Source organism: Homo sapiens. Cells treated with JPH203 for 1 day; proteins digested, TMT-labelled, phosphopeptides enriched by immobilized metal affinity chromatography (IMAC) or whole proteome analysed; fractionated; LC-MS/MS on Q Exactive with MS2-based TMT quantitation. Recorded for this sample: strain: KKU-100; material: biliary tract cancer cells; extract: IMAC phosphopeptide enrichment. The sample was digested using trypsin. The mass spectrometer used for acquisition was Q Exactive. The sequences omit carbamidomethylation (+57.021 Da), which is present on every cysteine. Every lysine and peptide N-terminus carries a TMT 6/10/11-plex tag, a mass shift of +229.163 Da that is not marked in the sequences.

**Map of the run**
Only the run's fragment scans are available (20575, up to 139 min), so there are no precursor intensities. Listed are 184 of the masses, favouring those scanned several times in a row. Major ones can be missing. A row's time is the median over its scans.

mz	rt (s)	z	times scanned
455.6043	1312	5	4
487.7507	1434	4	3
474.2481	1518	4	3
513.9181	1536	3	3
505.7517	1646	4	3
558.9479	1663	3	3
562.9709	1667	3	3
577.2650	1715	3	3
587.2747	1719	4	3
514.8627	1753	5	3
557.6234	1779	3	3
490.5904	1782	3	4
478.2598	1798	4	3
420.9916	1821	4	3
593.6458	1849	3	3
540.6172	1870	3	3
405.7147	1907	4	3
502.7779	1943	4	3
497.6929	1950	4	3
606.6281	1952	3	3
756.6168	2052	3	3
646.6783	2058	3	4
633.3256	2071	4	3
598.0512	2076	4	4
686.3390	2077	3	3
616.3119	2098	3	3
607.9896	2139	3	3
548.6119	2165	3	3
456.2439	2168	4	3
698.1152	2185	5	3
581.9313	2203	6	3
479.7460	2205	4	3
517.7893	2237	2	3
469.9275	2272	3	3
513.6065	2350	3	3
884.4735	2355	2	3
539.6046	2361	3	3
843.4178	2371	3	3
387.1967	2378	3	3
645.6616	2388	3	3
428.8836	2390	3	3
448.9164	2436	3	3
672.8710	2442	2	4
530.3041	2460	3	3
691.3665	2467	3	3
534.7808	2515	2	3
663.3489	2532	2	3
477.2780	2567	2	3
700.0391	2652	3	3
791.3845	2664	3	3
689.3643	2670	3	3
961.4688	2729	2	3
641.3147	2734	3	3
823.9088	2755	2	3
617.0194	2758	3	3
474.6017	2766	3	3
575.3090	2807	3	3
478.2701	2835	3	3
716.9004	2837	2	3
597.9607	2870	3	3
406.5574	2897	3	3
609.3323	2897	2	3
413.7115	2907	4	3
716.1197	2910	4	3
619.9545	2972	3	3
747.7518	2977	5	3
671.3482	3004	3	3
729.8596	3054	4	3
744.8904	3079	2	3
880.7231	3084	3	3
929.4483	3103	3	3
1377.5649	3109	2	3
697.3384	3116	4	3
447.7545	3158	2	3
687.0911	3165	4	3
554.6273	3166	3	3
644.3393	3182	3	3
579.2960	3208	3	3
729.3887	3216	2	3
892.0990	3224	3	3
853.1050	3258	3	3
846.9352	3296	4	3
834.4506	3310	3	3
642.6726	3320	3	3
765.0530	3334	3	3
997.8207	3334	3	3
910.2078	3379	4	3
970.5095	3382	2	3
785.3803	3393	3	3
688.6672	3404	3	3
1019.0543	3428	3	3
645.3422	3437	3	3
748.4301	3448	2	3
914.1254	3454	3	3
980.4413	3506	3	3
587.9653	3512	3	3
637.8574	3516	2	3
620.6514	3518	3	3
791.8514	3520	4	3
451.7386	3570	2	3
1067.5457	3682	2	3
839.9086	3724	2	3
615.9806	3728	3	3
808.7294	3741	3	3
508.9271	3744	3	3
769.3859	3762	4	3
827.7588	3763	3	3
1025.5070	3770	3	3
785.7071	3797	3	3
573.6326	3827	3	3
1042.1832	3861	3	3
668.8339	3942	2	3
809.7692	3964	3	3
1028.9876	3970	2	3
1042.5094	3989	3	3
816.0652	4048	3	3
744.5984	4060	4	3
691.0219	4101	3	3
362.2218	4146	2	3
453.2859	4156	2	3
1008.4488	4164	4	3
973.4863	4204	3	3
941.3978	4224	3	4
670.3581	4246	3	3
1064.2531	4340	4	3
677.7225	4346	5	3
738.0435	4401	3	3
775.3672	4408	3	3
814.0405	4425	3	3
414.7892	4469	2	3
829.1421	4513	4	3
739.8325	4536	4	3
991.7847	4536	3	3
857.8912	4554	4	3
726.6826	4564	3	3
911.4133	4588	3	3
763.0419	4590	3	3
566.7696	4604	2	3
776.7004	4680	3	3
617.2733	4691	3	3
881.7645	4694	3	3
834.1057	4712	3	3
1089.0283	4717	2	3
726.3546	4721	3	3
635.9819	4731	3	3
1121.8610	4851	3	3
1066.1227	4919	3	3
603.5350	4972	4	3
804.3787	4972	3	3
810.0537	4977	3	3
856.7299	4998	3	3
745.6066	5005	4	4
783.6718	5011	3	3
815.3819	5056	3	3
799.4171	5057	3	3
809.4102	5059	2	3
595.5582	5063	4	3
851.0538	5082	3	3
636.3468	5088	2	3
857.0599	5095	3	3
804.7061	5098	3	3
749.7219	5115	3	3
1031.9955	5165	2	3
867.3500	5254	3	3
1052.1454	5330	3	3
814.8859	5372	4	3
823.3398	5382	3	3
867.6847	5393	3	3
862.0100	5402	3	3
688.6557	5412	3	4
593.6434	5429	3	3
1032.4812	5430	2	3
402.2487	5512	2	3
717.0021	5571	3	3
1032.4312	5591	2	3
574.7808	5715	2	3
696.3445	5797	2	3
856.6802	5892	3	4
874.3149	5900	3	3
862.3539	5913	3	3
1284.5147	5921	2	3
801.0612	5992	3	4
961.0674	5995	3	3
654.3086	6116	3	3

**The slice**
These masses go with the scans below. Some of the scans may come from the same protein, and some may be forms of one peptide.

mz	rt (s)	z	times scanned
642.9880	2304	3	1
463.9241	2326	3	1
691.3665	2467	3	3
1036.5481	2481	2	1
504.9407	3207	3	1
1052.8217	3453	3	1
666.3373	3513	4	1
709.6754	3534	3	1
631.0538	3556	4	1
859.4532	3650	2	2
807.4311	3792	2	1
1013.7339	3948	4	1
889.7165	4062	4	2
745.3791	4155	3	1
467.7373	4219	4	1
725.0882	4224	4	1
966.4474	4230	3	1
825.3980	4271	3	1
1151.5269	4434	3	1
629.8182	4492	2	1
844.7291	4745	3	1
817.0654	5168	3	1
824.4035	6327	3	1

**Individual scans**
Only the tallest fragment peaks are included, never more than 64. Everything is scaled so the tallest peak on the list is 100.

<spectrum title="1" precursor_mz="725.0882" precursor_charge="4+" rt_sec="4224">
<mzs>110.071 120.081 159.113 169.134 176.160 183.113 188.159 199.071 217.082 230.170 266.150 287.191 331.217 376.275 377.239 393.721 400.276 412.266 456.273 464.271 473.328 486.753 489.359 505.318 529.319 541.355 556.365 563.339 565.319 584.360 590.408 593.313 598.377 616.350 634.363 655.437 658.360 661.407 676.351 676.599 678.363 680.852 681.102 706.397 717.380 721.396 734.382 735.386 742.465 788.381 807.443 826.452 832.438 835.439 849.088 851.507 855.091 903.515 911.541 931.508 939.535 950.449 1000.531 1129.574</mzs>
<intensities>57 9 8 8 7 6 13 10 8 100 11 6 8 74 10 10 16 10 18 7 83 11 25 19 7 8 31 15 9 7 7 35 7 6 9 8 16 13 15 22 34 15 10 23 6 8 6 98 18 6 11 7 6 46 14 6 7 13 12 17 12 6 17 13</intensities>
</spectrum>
Possible identities:
* FSELEHLDRLS(ph)GRS(ph)CSEEK (confidence 80%)
* FSELEHLDRLS(ph)GRSCS(ph)EEK (confidence 10%)
The site of the modification is ambiguous.
Fragment assignments (best match): 110.07 -> H immonium, 120.08 -> F immonium, 230.17 -> intact tag, 376.28 -> y1, 377.24 -> b1, 464.27 -> b2, 486.75 -> b6^2, 505.32 -> y2, 565.32 -> a3, 593.31 -> b3, 616.35 -> y3-H2O, 634.36 -> y3, 706.40 -> b4, 721.40 -> y4, 807.44 -> a5, 835.44 -> b5, 950.45 -> y6-H3PO4

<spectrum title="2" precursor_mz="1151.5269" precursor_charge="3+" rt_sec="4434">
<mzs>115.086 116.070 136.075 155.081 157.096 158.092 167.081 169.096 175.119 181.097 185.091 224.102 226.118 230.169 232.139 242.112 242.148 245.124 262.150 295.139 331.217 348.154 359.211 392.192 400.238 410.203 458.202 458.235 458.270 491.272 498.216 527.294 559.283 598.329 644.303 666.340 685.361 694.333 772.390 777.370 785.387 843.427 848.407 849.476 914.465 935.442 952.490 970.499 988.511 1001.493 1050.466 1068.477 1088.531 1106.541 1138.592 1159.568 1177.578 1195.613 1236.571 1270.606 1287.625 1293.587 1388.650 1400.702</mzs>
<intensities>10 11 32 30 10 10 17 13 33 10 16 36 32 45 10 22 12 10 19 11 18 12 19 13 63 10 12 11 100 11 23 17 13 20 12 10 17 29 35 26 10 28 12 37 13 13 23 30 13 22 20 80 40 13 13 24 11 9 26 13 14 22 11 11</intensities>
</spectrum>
Possible identities:
* TS(ph)PVTASDPAGPSYAAATLQASSAASSAS(ph)PVSR (confidence 99%)
Fragment assignments: 136.08 -> Y immonium, 155.08 -> int GP, 157.10 -> int PS-CO, 158.09 -> y1-NH3, 167.08 -> int PS-H2O, 169.10 -> int PA, 175.12 -> y1, 185.09 -> int PS, 224.10 -> int GPS-H2O, 226.12 -> int PAG, 230.17 -> intact tag, 242.11 -> int GPS, 242.15 -> int LQ, 245.12 -> y2-NH3, 262.15 -> y2, 331.22 -> b1, 348.15 -> int PSY, 400.24 -> b2-H3PO4, 410.20 -> int PAGPS, 458.27 -> y4, 498.22 -> b2, 527.29 -> y5-H3PO4, 598.33 -> y6-H3PO4, 666.34 -> a4, 685.36 -> y7-H3PO4, 694.33 -> b4, 772.39 -> y8-H3PO4, 777.37 -> b5-H2O, 843.43 -> y9-H3PO4, 848.41 -> b6-H2O, 914.47 -> y10-H3PO4, 935.44 -> b7-H2O, 970.50 -> b8-H3PO4, 1001.49 -> y11-H3PO4, 1050.47 -> b8-H2O, 1068.48 -> b8, 1088.53 -> y12-H3PO4, 1138.59 -> b10-H3PO4, 1159.57 -> y13-H3PO4, 1195.61 -> b11-H3PO4, 1236.57 -> b10, 1287.63 -> y14-H3PO4, 1293.59 -> b11, 1400.70 -> y15-H3PO4

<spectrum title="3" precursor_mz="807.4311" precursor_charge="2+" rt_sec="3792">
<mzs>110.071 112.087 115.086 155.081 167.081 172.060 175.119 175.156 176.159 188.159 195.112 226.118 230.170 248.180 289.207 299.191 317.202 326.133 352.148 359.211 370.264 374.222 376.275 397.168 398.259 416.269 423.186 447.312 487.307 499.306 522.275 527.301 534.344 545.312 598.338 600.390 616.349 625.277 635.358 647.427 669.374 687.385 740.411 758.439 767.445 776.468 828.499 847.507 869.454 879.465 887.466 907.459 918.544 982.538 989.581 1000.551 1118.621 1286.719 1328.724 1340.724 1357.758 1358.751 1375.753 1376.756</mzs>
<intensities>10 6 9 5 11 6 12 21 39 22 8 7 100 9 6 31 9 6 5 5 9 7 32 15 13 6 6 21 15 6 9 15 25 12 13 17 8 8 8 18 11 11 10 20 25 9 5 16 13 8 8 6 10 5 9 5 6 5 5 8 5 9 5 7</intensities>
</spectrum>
Possible identities:
* S(ph)VEAAAELSAK (confidence 99%)
Fragment assignments: 230.17 -> intact tag, 376.28 -> y1, 397.17 -> b1, 398.26 -> b2-H3PO4, 447.31 -> y2, 527.30 -> b3-H3PO4, 534.34 -> y3, 598.34 -> b4-H3PO4, 625.28 -> b3, 647.43 -> y4, 669.37 -> b5-H3PO4, 740.41 -> b6-H3PO4, 758.44 -> precursor-H3PO4^2, 776.47 -> y5, 847.51 -> y6, 869.45 -> b7-H3PO4, 918.54 -> y7, 982.54 -> b8-H3PO4, 989.58 -> y8, 1118.62 -> y9

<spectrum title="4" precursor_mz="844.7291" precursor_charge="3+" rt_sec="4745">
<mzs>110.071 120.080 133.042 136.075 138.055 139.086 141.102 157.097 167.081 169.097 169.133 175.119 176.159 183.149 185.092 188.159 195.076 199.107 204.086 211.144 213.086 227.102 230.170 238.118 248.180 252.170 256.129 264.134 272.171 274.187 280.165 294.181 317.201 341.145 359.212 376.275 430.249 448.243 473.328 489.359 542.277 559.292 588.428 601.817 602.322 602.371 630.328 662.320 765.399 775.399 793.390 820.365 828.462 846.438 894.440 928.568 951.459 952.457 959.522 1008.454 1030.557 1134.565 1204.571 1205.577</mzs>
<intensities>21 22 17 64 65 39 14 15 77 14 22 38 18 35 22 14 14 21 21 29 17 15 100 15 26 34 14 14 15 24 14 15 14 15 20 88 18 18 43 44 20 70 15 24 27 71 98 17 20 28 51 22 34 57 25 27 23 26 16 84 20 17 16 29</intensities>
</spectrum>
Possible identities:
* EAEAYTGLS(ph)PPVPSFNCEVR (confidence 99%)
Fragment assignments: 120.08 -> F immonium, 133.04 -> C(cam) immonium, 136.08 -> Y immonium, 175.12 -> y1, 230.17 -> intact tag, 274.19 -> y2, 294.18 -> int PPV, 359.21 -> b1, 430.25 -> b2, 559.29 -> b3, 630.33 -> b4, 765.40 -> a5, 793.39 -> b5, 894.44 -> b6, 951.46 -> b7, 952.46 -> b7 iso1, 1008.45 -> y8, 1204.57 -> y10

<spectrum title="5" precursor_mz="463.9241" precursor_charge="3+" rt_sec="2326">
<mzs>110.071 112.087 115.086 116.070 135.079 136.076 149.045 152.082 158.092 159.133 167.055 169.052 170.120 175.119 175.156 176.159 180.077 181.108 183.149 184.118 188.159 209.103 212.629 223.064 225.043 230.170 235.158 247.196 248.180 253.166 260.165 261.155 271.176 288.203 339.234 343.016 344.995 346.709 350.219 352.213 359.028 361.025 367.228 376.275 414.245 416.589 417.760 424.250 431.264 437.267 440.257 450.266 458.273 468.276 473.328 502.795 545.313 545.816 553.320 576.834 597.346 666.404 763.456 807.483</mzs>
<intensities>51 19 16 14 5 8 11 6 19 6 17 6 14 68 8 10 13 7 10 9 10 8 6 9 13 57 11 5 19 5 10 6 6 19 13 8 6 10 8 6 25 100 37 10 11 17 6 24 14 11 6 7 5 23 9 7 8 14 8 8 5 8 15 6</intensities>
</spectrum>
Possible identities:
* HTPLRTS(ph)LR (confidence 80%)
* HTPLRT(ph)SLR (confidence 20%)
The site of the modification is ambiguous.
Fragment assignments (best match): 110.07 -> H immonium, 112.09 -> R-NH3 immonium, 158.09 -> y1-NH3, 175.12 -> y1, 184.12 -> b1^2, 230.17 -> intact tag, 271.18 -> y2-NH3, 288.20 -> y2, 339.23 -> a1, 367.23 -> b1, 417.76 -> b5^2, 431.26 -> precursor-H3PO4^3, 450.27 -> b2-H2O, 458.27 -> y4-H3PO4, 468.28 -> b2, 502.80 -> b7-H3PO4^2

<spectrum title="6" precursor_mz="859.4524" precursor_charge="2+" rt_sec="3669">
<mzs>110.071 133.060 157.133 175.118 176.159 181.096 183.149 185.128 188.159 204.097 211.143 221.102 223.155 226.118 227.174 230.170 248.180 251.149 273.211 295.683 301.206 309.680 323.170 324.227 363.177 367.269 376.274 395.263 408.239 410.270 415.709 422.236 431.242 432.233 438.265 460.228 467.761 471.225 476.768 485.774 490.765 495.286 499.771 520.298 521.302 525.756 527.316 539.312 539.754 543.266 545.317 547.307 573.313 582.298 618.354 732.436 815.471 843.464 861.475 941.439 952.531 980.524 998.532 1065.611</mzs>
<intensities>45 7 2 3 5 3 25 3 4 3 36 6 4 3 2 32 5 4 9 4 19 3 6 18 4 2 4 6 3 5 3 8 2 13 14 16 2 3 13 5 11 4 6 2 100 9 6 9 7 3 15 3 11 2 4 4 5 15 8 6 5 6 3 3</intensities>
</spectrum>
Possible identities: unassigned

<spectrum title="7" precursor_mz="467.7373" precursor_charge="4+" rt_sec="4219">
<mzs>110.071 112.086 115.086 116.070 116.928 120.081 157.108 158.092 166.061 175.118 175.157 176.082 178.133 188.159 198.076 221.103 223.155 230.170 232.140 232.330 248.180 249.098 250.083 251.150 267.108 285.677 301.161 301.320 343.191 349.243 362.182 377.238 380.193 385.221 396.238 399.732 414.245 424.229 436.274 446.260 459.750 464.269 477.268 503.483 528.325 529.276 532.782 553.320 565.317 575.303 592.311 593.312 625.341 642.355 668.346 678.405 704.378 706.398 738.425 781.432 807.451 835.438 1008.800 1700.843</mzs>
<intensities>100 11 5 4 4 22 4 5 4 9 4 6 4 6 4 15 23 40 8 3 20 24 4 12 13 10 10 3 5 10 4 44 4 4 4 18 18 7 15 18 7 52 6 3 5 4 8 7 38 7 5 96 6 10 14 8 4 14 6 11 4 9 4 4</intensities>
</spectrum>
Possible identities:
* FSELEHLDRLS(ph)GR (confidence 99%)
Fragment assignments: 110.07 -> H immonium, 112.09 -> R-NH3 immonium, 120.08 -> F immonium, 157.11 -> y1-H2O, 158.09 -> y1-NH3, 175.12 -> y1, 223.16 -> int HL-CO, 230.17 -> intact tag, 232.14 -> y2, 249.10 -> int EH-H2O, 251.15 -> int HL, 267.11 -> int EH, 285.68 -> y5-H3PO4^2, 301.16 -> y3-H3PO4, 343.19 -> y6-H3PO4^2, 349.24 -> a1, 362.18 -> int LEH-H2O, 377.24 -> b1, 380.19 -> int LEH, 385.22 -> int LDR, 399.73 -> y7-H3PO4^2, 414.25 -> y4-H3PO4, 436.27 -> a2, 446.26 -> b2-H2O, 464.27 -> b2, 532.78 -> y9-H3PO4^2, 565.32 -> a3, 575.30 -> b3-H2O, 593.31 -> b3, 678.41 -> a4, 706.40 -> b4, 835.44 -> b5

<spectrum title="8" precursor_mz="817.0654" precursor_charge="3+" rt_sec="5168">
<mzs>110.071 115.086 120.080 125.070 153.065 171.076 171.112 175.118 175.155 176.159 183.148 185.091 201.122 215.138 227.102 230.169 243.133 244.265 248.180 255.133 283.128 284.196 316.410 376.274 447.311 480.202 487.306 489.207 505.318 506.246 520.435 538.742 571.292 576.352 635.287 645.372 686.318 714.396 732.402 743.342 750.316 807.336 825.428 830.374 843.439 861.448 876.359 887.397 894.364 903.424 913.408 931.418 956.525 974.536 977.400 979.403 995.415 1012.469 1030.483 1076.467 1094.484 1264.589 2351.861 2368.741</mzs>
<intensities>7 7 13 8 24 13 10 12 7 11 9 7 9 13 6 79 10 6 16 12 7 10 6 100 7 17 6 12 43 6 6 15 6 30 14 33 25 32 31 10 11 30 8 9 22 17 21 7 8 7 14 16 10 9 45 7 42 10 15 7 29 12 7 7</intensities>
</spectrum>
Possible identities:
* M(ox)EEDGSTVLGLLESS(ph)AEK (confidence 95%)
Fragment assignments: 171.11 -> int LG, 201.12 -> int TV, 215.14 -> int LE-CO, 230.17 -> intact tag, 243.13 -> int LE, 284.20 -> int LGL, 376.27 -> y1, 487.31 -> y2-H2O, 505.32 -> y2, 506.25 -> b2, 571.29 -> b3-CH4SO, 576.35 -> y3, 635.29 -> b3, 645.37 -> y4-H3PO4, 686.32 -> b4-CH4SO, 732.40 -> y5-H3PO4, 743.34 -> b5-CH4SO, 750.32 -> b4, 807.34 -> b5, 830.37 -> b6-CH4SO, 861.45 -> y6-H3PO4, 876.36 -> b6-H2O, 894.36 -> b6, 931.42 -> b7-CH4SO, 974.54 -> y7-H3PO4, 977.40 -> b7-H2O, 995.42 -> b7, 1030.48 -> b8-CH4SO, 1076.47 -> b8-H2O, 1094.48 -> b8, 1264.59 -> b10

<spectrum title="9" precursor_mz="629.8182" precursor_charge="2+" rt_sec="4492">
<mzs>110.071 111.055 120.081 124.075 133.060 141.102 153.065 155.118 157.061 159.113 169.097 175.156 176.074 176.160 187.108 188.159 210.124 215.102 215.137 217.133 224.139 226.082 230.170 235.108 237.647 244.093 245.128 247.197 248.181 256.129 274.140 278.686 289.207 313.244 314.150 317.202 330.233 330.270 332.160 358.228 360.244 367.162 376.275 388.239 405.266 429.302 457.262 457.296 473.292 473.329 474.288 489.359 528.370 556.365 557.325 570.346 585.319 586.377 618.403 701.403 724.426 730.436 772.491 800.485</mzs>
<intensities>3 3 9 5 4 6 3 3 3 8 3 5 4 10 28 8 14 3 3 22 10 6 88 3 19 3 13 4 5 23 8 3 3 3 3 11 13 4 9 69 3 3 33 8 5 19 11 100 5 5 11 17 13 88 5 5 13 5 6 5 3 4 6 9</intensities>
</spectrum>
Possible identities:
* QVVPFS(ph)SSV (confidence 40%)
* QVVPFSS(ph)SV (confidence 35%)
* QVVPFSSS(ph)V (confidence 20%)
The site of the modification is ambiguous.
Fragment assignments (best match): 120.08 -> F immonium, 187.11 -> y2-H2O, 217.13 -> int PF-CO, 230.17 -> intact tag, 245.13 -> int PF, 274.14 -> y3-H2O, 330.23 -> a1, 358.23 -> b1, 429.30 -> a2, 457.30 -> b2, 528.37 -> a3, 556.37 -> b3, 772.49 -> a5, 800.49 -> b5

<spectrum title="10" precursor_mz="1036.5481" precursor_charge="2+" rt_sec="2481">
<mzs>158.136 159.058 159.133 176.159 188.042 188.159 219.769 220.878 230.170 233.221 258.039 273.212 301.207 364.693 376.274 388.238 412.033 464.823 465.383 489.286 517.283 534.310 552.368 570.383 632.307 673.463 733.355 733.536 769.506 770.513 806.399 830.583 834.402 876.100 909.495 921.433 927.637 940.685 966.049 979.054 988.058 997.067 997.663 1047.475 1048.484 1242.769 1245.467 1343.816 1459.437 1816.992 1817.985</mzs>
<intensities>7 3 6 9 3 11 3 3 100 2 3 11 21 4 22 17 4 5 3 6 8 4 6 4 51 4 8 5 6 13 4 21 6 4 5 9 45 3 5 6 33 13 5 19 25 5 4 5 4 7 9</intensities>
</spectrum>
Possible identities:
* ASEDTTSGS(ph)PPKK (confidence 98%)
Fragment assignments: 230.17 -> intact tag, 273.21 -> a1, 301.21 -> b1, 376.27 -> y1, 388.24 -> b2, 489.29 -> a3, 517.28 -> b3, 552.37 -> int PPK, 632.31 -> b4, 733.36 -> b5, 733.54 -> y2, 830.58 -> y3, 834.40 -> b6, 921.43 -> b7, 927.64 -> y4, 1047.48 -> b9-H3PO4

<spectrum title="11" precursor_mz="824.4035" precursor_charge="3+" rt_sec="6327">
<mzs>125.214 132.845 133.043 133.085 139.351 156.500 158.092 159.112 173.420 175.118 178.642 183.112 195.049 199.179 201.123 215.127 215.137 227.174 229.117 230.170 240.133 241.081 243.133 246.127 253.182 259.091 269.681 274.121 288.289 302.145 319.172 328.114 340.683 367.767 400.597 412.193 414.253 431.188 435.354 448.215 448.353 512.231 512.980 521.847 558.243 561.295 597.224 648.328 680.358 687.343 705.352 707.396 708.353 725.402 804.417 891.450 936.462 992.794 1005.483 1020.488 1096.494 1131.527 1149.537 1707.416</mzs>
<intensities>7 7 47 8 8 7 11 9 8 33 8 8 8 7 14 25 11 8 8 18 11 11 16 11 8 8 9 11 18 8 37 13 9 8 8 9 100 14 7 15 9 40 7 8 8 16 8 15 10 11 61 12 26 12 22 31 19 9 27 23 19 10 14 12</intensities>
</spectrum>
Possible identities:
* TT(ph)PVDLCLLEESVGSLEGSR (confidence 80%)
* T(ph)TPVDLCLLEESVGSLEGSR (confidence 15%)
The site of the modification is ambiguous.
Fragment assignments (best match): 133.04 -> C(cam) immonium, 158.09 -> y1-NH3, 175.12 -> y1, 183.11 -> int SL-H2O, 199.18 -> int LL-CO, 201.12 -> int SL, 215.14 -> int LE-CO, 227.17 -> int LL, 229.12 -> int DL, 230.17 -> intact tag, 241.08 -> int EE-H2O, 243.13 -> int LE, 246.13 -> int LC-CO, 259.09 -> int EE, 274.12 -> int LC, 302.15 -> y3-NH3, 319.17 -> y3, 414.25 -> b2-H3PO4, 431.19 -> y4-NH3, 448.22 -> y4, 512.23 -> b2, 561.30 -> y5, 648.33 -> y6, 680.36 -> a4, 687.34 -> y7-H2O, 705.35 -> y7, 708.35 -> b4, 725.40 -> b5-H3PO4, 804.42 -> y8, 891.45 -> y9, 936.46 -> b6, 1020.49 -> y10, 1096.49 -> b7, 1131.53 -> y11-H2O, 1149.54 -> y11

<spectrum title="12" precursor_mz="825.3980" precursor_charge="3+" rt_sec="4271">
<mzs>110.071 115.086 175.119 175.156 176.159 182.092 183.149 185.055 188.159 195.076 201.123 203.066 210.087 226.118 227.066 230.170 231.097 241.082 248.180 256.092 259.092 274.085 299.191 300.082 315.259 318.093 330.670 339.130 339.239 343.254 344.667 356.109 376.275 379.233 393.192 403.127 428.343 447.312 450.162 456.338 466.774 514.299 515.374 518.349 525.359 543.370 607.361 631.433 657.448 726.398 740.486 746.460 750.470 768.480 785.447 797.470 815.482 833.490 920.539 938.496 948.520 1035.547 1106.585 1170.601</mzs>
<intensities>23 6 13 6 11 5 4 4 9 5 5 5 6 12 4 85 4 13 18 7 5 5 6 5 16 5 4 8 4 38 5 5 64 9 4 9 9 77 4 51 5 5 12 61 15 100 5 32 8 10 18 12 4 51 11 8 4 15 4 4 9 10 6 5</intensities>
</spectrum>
Possible identities:
* LLSPQM(ox)S(ph)GEEEDSDLAAK (confidence 99%)
Fragment assignments: 185.06 -> int DS-H2O, 201.12 -> int LS, 203.07 -> int DS, 226.12 -> int PQ, 230.17 -> intact tag, 231.10 -> int EE-CO, 241.08 -> int EE-H2O, 259.09 -> int EE, 300.08 -> int DSD-H2O, 315.26 -> a1, 318.09 -> int DSD, 343.25 -> b1, 376.28 -> y1, 428.34 -> a2, 447.31 -> y2, 456.34 -> b2, 515.37 -> a3, 518.35 -> y3, 525.36 -> b3-H2O, 543.37 -> b3, 631.43 -> y4, 740.49 -> a5, 746.46 -> y5, 750.47 -> b5-H2O, 768.48 -> b5, 815.48 -> y6-H2O, 833.49 -> y6, 948.52 -> y7, 1170.60 -> b9-H3PO4

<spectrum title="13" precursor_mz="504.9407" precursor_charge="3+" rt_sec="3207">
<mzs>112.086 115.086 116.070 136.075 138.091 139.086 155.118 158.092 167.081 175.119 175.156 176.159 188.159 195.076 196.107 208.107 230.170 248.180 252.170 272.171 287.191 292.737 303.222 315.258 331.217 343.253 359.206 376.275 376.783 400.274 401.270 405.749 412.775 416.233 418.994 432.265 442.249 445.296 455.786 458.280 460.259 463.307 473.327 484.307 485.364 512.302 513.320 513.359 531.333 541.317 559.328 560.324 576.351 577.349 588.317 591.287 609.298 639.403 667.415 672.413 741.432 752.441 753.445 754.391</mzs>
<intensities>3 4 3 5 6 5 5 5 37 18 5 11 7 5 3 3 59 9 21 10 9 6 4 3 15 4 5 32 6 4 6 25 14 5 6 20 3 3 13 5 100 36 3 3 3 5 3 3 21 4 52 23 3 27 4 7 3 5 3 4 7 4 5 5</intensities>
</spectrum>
Possible identities:
* TEVLS(ph)PNSK (confidence 99%)
Fragment assignments: 230.17 -> intact tag, 303.22 -> a1, 331.22 -> b1, 376.28 -> y1, 432.27 -> a2, 442.25 -> b2-H2O, 445.30 -> y2-H2O, 460.26 -> b2, 463.31 -> y2, 531.33 -> a3, 541.32 -> b3-H2O, 559.33 -> b3, 560.32 -> y3-NH3, 577.35 -> y3, 672.41 -> b4, 741.43 -> b5-H3PO4

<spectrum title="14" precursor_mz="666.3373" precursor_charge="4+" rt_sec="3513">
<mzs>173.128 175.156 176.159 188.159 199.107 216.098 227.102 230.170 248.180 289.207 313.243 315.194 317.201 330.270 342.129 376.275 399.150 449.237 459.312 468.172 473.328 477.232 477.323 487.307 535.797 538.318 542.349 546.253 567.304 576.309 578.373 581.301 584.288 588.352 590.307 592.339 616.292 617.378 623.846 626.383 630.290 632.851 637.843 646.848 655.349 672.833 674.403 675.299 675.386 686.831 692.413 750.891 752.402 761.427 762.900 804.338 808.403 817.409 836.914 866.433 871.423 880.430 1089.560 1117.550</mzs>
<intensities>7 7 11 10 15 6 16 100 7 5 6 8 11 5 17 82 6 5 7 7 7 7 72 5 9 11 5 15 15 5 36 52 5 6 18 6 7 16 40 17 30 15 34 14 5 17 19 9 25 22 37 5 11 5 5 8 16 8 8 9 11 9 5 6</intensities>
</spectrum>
Possible identities:
* SCS(ph)EEKIPEDGSLNTTK (confidence 98%)
Fragment assignments: 199.11 -> int PE-CO, 216.10 -> int NT, 227.10 -> int PE, 230.17 -> intact tag, 289.21 -> a1, 317.20 -> b1, 342.13 -> int PED, 376.28 -> y1, 399.15 -> int PEDG, 449.24 -> a2, 459.31 -> y2-H2O, 477.23 -> b2, 477.32 -> y2, 487.31 -> int EK, 546.25 -> b3-H3PO4, 578.37 -> y3, 581.30 -> b6-H3PO4^2, 630.29 -> b6^2, 637.84 -> b7-H3PO4^2, 674.40 -> y4-H2O, 675.30 -> b4-H3PO4, 675.39 -> y4-NH3, 686.83 -> b7^2, 692.41 -> y4, 750.89 -> b9-H3PO4^2, 804.34 -> b5-H3PO4, 808.40 -> b10-H3PO4^2, 836.91 -> b11-H3PO4^2, 880.43 -> b12-H3PO4^2

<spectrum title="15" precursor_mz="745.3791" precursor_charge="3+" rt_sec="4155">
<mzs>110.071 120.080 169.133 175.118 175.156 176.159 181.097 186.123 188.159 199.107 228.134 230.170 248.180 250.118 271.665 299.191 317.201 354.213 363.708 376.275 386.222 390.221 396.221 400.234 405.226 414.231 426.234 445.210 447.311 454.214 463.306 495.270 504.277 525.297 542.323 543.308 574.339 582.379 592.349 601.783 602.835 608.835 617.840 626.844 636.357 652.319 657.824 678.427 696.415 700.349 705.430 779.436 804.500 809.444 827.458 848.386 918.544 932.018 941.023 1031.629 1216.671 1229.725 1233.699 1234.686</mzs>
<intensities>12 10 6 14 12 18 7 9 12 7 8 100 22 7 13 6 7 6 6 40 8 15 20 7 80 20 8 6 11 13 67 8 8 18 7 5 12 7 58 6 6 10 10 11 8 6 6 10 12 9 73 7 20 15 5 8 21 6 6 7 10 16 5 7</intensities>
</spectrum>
Possible identities: no reliable match

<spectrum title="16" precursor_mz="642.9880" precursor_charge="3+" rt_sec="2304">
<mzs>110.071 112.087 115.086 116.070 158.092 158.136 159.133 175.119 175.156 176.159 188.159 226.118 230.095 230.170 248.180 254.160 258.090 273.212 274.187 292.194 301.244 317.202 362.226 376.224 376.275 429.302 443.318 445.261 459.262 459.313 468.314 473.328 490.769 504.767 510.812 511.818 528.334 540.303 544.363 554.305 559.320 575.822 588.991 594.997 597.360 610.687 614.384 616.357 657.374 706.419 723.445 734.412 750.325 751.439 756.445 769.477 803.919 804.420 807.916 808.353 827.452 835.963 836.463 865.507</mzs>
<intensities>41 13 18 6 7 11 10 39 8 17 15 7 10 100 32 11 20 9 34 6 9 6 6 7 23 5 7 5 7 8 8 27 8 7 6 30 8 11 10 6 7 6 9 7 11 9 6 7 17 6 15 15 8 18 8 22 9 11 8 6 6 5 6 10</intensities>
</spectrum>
Possible identities:
* VREHPCVES(ph)M(ox)K selected as M+1 (confidence 45%)
* anything else (confidence 55%)
Fragment assignments: 110.07 -> H immonium, 112.09 -> R-NH3 immonium, 230.17 -> intact tag, 301.24 -> a1, 376.22 -> b4^2, 376.28 -> y1, 459.31 -> y2-CH4SO, 468.31 -> b2-NH3, 504.77 -> b6^2, 554.31 -> b7^2, 597.36 -> b3-NH3, 614.38 -> b3, 723.45 -> a4, 734.41 -> b4-NH3, 751.44 -> b4

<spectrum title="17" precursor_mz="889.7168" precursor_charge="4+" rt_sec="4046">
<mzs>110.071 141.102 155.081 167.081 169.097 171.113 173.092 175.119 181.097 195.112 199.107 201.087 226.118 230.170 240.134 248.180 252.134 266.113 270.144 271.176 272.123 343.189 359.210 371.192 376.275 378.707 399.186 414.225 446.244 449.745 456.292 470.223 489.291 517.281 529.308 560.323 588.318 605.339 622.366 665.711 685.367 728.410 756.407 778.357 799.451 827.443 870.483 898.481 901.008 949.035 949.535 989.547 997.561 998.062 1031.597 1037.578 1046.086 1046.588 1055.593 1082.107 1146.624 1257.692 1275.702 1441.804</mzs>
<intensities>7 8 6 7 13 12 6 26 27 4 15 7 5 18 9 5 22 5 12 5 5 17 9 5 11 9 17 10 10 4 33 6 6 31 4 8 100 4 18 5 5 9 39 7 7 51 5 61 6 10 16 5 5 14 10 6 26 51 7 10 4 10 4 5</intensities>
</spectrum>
Possible identities:
* ESAAPAAAPTAEAPPPSVVTRPEPQALPS(ph)PAIR (confidence 98%)
Fragment assignments: 141.10 -> int AP-CO, 155.08 -> int TA-H2O, 169.10 -> int AP, 171.11 -> int PT-CO, 173.09 -> int TA, 175.12 -> y1, 181.10 -> int PT-H2O, 195.11 -> int PP, 199.11 -> int PT, 201.09 -> int AE, 226.12 -> int PQ, 230.17 -> intact tag, 240.13 -> int AAP, 252.13 -> int APT-H2O, 270.14 -> int APT, 271.18 -> y2-NH3, 272.12 -> int AEA, 359.21 -> b1, 399.19 -> int PTAE, 446.24 -> b2, 456.29 -> y4, 470.22 -> int PTAEA, 489.29 -> a3, 517.28 -> b3, 560.32 -> a4, 588.32 -> b4, 622.37 -> y6-H3PO4, 685.37 -> b5, 728.41 -> a6, 756.41 -> b6, 799.45 -> a7, 827.44 -> b7, 870.48 -> a8, 898.48 -> b8, 949.04 -> y18-H3PO4^2, 949.54 -> y18-H3PO4^2 iso1, 997.56 -> y19-H3PO4^2, 1031.60 -> y10-H3PO4, 1046.09 -> y20-H3PO4^2, 1046.59 -> y20-H3PO4^2 iso1, 1257.69 -> y12-H3PO4

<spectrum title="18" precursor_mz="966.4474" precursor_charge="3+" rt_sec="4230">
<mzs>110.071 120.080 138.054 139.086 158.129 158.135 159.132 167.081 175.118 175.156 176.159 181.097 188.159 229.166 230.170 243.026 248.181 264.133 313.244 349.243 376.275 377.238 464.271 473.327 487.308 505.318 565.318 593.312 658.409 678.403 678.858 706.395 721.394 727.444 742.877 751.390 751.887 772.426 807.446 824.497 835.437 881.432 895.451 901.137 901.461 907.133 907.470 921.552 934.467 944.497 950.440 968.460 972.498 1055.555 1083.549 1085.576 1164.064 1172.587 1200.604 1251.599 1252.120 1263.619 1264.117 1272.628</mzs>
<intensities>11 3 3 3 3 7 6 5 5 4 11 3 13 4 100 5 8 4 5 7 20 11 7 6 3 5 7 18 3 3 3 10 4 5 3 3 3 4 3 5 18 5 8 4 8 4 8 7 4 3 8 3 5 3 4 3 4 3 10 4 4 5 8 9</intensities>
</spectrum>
Relative to scan 7, this peptide measures about 1029.40 Da heavier. Recurring here: that scan's b1, b2, b3, b4 and b5.
Possible identities:
* FSELEHLDRLS(ph)GRS(ph)CSEEK (confidence 95%)
Fragment assignments: 110.07 -> H immonium, 120.08 -> F immonium, 230.17 -> intact tag, 349.24 -> a1, 376.28 -> y1, 377.24 -> b1, 464.27 -> b2, 487.31 -> y2-H2O, 505.32 -> y2, 565.32 -> a3, 593.31 -> b3, 678.40 -> a4, 678.86 -> b9^2, 706.40 -> b4, 721.39 -> y4, 807.45 -> a5, 835.44 -> b5, 881.43 -> y5, 944.50 -> a6, 950.44 -> y6-H3PO4, 972.50 -> b6, 1085.58 -> b7, 1200.60 -> b8

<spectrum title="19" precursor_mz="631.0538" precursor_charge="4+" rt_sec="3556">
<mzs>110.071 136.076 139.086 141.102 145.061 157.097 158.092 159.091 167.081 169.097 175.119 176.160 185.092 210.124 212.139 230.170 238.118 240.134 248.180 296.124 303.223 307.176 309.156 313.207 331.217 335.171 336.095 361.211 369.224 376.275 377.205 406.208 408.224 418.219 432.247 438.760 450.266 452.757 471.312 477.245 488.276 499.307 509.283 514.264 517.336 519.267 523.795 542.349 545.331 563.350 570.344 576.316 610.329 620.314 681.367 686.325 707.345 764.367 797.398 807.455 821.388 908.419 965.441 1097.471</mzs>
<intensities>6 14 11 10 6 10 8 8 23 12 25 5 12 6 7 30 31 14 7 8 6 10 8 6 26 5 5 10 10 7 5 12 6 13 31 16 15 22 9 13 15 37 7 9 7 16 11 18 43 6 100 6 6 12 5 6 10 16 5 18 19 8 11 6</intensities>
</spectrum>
Possible identities:
* TPAAPAS(ph)PAAVPSEGSGGSTTGWR (confidence 99%)
Fragment assignments: 158.09 -> y1-NH3, 159.09 -> W immonium, 175.12 -> y1, 230.17 -> intact tag, 240.13 -> int PAA, 303.22 -> a1, 331.22 -> b1, 336.10 -> int PAS(ph), 408.22 -> int PAAPA, 418.22 -> y3, 471.31 -> a3, 499.31 -> b3, 519.27 -> y4, 542.35 -> a4, 570.34 -> b4, 620.31 -> y5, 707.35 -> y6, 764.37 -> y7, 807.46 -> b7-H3PO4, 821.39 -> y8, 908.42 -> y9, 965.44 -> y10

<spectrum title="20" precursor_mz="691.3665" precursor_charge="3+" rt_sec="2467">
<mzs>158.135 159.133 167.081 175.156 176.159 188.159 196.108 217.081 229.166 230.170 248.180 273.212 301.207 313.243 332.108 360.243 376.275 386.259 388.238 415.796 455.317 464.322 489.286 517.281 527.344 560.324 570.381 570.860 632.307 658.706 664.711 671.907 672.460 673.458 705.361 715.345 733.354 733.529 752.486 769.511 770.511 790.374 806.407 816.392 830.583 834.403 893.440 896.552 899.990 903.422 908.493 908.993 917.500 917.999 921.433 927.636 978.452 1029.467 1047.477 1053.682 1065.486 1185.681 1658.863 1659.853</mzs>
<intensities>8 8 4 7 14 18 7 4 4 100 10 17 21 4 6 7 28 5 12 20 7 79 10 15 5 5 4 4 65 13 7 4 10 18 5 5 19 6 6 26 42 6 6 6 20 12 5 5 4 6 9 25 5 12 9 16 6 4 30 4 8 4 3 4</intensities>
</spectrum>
Same neutral mass as scan 10, at another charge and at about the same time. Recurring here: scan 10's b4, b5, b6, b7, y1, y2, y3 and y4.
Possible identities:
* ASEDTTSGS(ph)PPKK (confidence 99%)
Fragment assignments: 217.08 -> int SE, 230.17 -> intact tag, 273.21 -> a1, 301.21 -> b1, 332.11 -> int SED, 360.24 -> a2, 376.28 -> y1, 388.24 -> b2, 415.80 -> y3^2, 455.32 -> int PK, 464.32 -> y4^2, 489.29 -> a3, 517.28 -> b3, 527.34 -> y6-H3PO4^2, 570.86 -> y7-H3PO4^2, 632.31 -> b4, 658.71 -> precursor-H3PO4^3, 671.91 -> y9-H3PO4^2, 705.36 -> a5, 715.35 -> b5-H2O, 733.35 -> b5, 733.53 -> y2, 806.41 -> a6, 816.39 -> b6-H2O, 830.58 -> y3, 834.40 -> b6, 893.44 -> a7, 903.42 -> b7-H2O, 921.43 -> b7, 927.64 -> y4, 978.45 -> b8, 1047.48 -> b9-H3PO4, 1053.68 -> y6-H3PO4

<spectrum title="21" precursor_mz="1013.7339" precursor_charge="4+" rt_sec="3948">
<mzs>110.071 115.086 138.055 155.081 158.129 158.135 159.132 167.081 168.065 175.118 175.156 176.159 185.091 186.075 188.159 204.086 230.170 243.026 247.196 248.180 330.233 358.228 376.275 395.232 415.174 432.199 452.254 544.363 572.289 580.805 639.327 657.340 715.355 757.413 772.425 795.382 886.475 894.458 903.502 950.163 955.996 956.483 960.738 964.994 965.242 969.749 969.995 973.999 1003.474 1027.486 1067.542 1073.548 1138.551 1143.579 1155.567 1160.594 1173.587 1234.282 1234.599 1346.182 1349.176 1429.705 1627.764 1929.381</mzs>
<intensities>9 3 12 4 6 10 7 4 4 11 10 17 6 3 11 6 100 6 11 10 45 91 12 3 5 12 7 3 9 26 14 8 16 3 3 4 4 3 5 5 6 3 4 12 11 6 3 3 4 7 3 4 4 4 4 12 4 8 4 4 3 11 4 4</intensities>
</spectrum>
Possible identities:
* QPSDS(ph)SVDKFVLRDEAT(ph)EPGDQENKPCR (confidence 55%)
* QPSDSS(ph)VDKFVLRDEAT(ph)EPGDQENKPCR (confidence 25%)
* QPSDS(ph)S(ph)VDKFVLRDEATEPGDQENKPCR (confidence 5%)
* anything else (confidence 15%)
The site of the modification is ambiguous.
Fragment assignments (best match): 155.08 -> int PG, 167.08 -> int PS-H2O, 175.12 -> y1, 185.09 -> int PS, 230.17 -> intact tag, 330.23 -> a1, 358.23 -> b1, 395.23 -> y4^2, 415.17 -> y3-NH3, 432.20 -> y3, 452.25 -> y5^2, 572.29 -> y7-NH3^2, 580.81 -> y7^2, 639.33 -> b4-H2O, 657.34 -> b4, 715.36 -> y10^2, 772.43 -> y4-NH3, 886.48 -> y5-NH3, 903.50 -> y5, 1027.49 -> b8-H3PO4, 1143.58 -> y7-NH3, 1160.59 -> y7, 1429.71 -> y10

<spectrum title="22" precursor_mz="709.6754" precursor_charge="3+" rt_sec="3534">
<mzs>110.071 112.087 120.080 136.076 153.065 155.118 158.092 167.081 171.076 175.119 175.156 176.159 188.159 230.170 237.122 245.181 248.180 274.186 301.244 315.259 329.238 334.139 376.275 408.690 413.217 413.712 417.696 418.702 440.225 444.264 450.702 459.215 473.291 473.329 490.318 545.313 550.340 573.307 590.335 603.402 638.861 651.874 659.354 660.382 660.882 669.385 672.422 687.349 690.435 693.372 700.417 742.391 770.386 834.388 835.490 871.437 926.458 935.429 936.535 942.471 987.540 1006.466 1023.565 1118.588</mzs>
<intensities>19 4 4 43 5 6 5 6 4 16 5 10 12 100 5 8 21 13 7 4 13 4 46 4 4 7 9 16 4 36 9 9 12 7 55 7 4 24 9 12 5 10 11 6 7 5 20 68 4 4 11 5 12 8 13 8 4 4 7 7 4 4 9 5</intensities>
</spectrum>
Possible identities:
* VDENM(ox)TASTYS(ph)LNK (confidence 90%)
* VDENM(ox)TAST(ph)YSLNK (confidence 5%)
The site of the modification is ambiguous.
Fragment assignments (best match): 136.08 -> Y immonium, 230.17 -> intact tag, 301.24 -> a1, 329.24 -> b1, 376.28 -> y1, 444.26 -> b2, 473.29 -> y2-NH3, 490.32 -> y2, 545.31 -> a3, 573.31 -> b3, 603.40 -> y3, 659.35 -> a4, 672.42 -> y4-H3PO4, 687.35 -> b4, 770.39 -> b5-CH4SO, 834.39 -> b5, 835.49 -> y5-H3PO4, 871.44 -> b6-CH4SO, 935.43 -> b6, 936.54 -> y6-H3PO4, 942.47 -> b7-CH4SO, 1006.47 -> b7, 1023.57 -> y7-H3PO4

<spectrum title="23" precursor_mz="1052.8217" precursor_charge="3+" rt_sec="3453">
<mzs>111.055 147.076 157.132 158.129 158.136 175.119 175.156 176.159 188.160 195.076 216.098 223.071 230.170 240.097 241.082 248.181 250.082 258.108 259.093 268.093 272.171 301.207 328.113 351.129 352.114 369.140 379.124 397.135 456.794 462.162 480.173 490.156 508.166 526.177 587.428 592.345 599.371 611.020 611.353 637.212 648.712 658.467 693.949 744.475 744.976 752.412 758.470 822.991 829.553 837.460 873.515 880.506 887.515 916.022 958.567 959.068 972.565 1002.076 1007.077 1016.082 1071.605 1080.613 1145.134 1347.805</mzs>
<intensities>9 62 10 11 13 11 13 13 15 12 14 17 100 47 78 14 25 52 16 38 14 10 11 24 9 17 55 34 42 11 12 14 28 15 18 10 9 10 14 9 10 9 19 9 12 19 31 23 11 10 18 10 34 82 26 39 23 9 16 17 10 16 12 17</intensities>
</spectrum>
Possible identities:
* AKQET(ph)SEEM(ox)EQS(ph)GEASGKPNR (confidence 25%)
* AKQET(ph)S(ph)EEM(ox)EQSGEASGKPNR (confidence 25%)
* AKQETS(ph)EEM(ox)EQS(ph)GEASGKPNR (confidence 20%)
* anything else (confidence 30%)
The site of the modification is ambiguous.
Fragment assignments (best match): 175.12 -> y1, 230.17 -> intact tag, 301.21 -> b1, 658.47 -> b2, 887.52 -> y6, 958.57 -> y7

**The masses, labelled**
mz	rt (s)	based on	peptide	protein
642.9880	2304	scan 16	VREHPCVES(ph)M(ox)K selected as M+1 (only a guess)	TGFBR2, if the peptide is right
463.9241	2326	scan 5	HTPLRTS(ph)LR (site uncertain)	TANC2
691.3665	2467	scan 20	ASEDTTSGS(ph)PPKK	API5
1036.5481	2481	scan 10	ASEDTTSGS(ph)PPKK	API5
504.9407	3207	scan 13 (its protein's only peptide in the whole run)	TEVLS(ph)PNSK	KMT2C (rests on one peptide)
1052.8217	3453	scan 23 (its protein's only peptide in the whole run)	AKQET(ph)SEEM(ox)EQS(ph)GEASGKPNR (only a guess)	PGBD1, if the peptide is right (rests on one peptide)
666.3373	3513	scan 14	SCS(ph)EEKIPEDGSLNTTK	TGFBR2
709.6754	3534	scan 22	VDENM(ox)TASTYS(ph)LNK (site uncertain)	TANC2
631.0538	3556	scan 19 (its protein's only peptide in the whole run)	TPAAPAS(ph)PAAVPSEGSGGSTTGWR	CENPB (rests on one peptide)
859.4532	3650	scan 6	unknown	-
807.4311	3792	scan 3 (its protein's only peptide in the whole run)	S(ph)VEAAAELSAK	PTMS (rests on one peptide)
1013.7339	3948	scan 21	QPSDS(ph)SVDKFVLRDEAT(ph)EPGDQENKPCR (site uncertain)	HTT
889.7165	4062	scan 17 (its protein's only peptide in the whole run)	ESAAPAAAPTAEAPPPSVVTRPEPQALPS(ph)PAIR	DDX17 (rests on one peptide)
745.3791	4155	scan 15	unknown	-
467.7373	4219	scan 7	FSELEHLDRLS(ph)GR	TGFBR2
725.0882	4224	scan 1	FSELEHLDRLS(ph)GRS(ph)CSEEK (site uncertain)	TGFBR2
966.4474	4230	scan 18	FSELEHLDRLS(ph)GRS(ph)CSEEK	TGFBR2
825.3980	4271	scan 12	LLSPQM(ox)S(ph)GEEEDSDLAAK	HTT
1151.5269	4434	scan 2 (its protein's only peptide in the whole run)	TS(ph)PVTASDPAGPSYAAATLQASSAASSAS(ph)PVSR	XRCC1 (rests on one peptide)
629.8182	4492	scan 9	QVVPFS(ph)SSV (site uncertain)	GDA (or a close relative)
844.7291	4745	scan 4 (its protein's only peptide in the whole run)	EAEAYTGLS(ph)PPVPSFNCEVR	PJA2 (rests on one peptide)
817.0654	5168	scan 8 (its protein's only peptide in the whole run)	M(ox)EEDGSTVLGLLESS(ph)AEK	TACC1 (rests on one peptide)
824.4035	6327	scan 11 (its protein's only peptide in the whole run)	TT(ph)PVDLCLLEESVGSLEGSR (site uncertain)	PARP4 (rests on one peptide)

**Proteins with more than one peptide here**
- Scans 1, 7, 14 and 18: 3 peptides of TGF-beta receptor type-2 (TGFBR2, P37173). These scans cover residues 538-567 of its 567 residues. Scan 16 may belong here too.
- Scans 5 and 22: 2 peptides of Protein TANC2 (TANC2, Q9HCD6). These scans cover residues 228-241 and 288-296 of its 1990 residues.
- Scans 12 and 21: 2 peptides of Huntingtin (HTT, P42858). These scans cover residues 638-665 and 1868-1885 of its 3142 residues.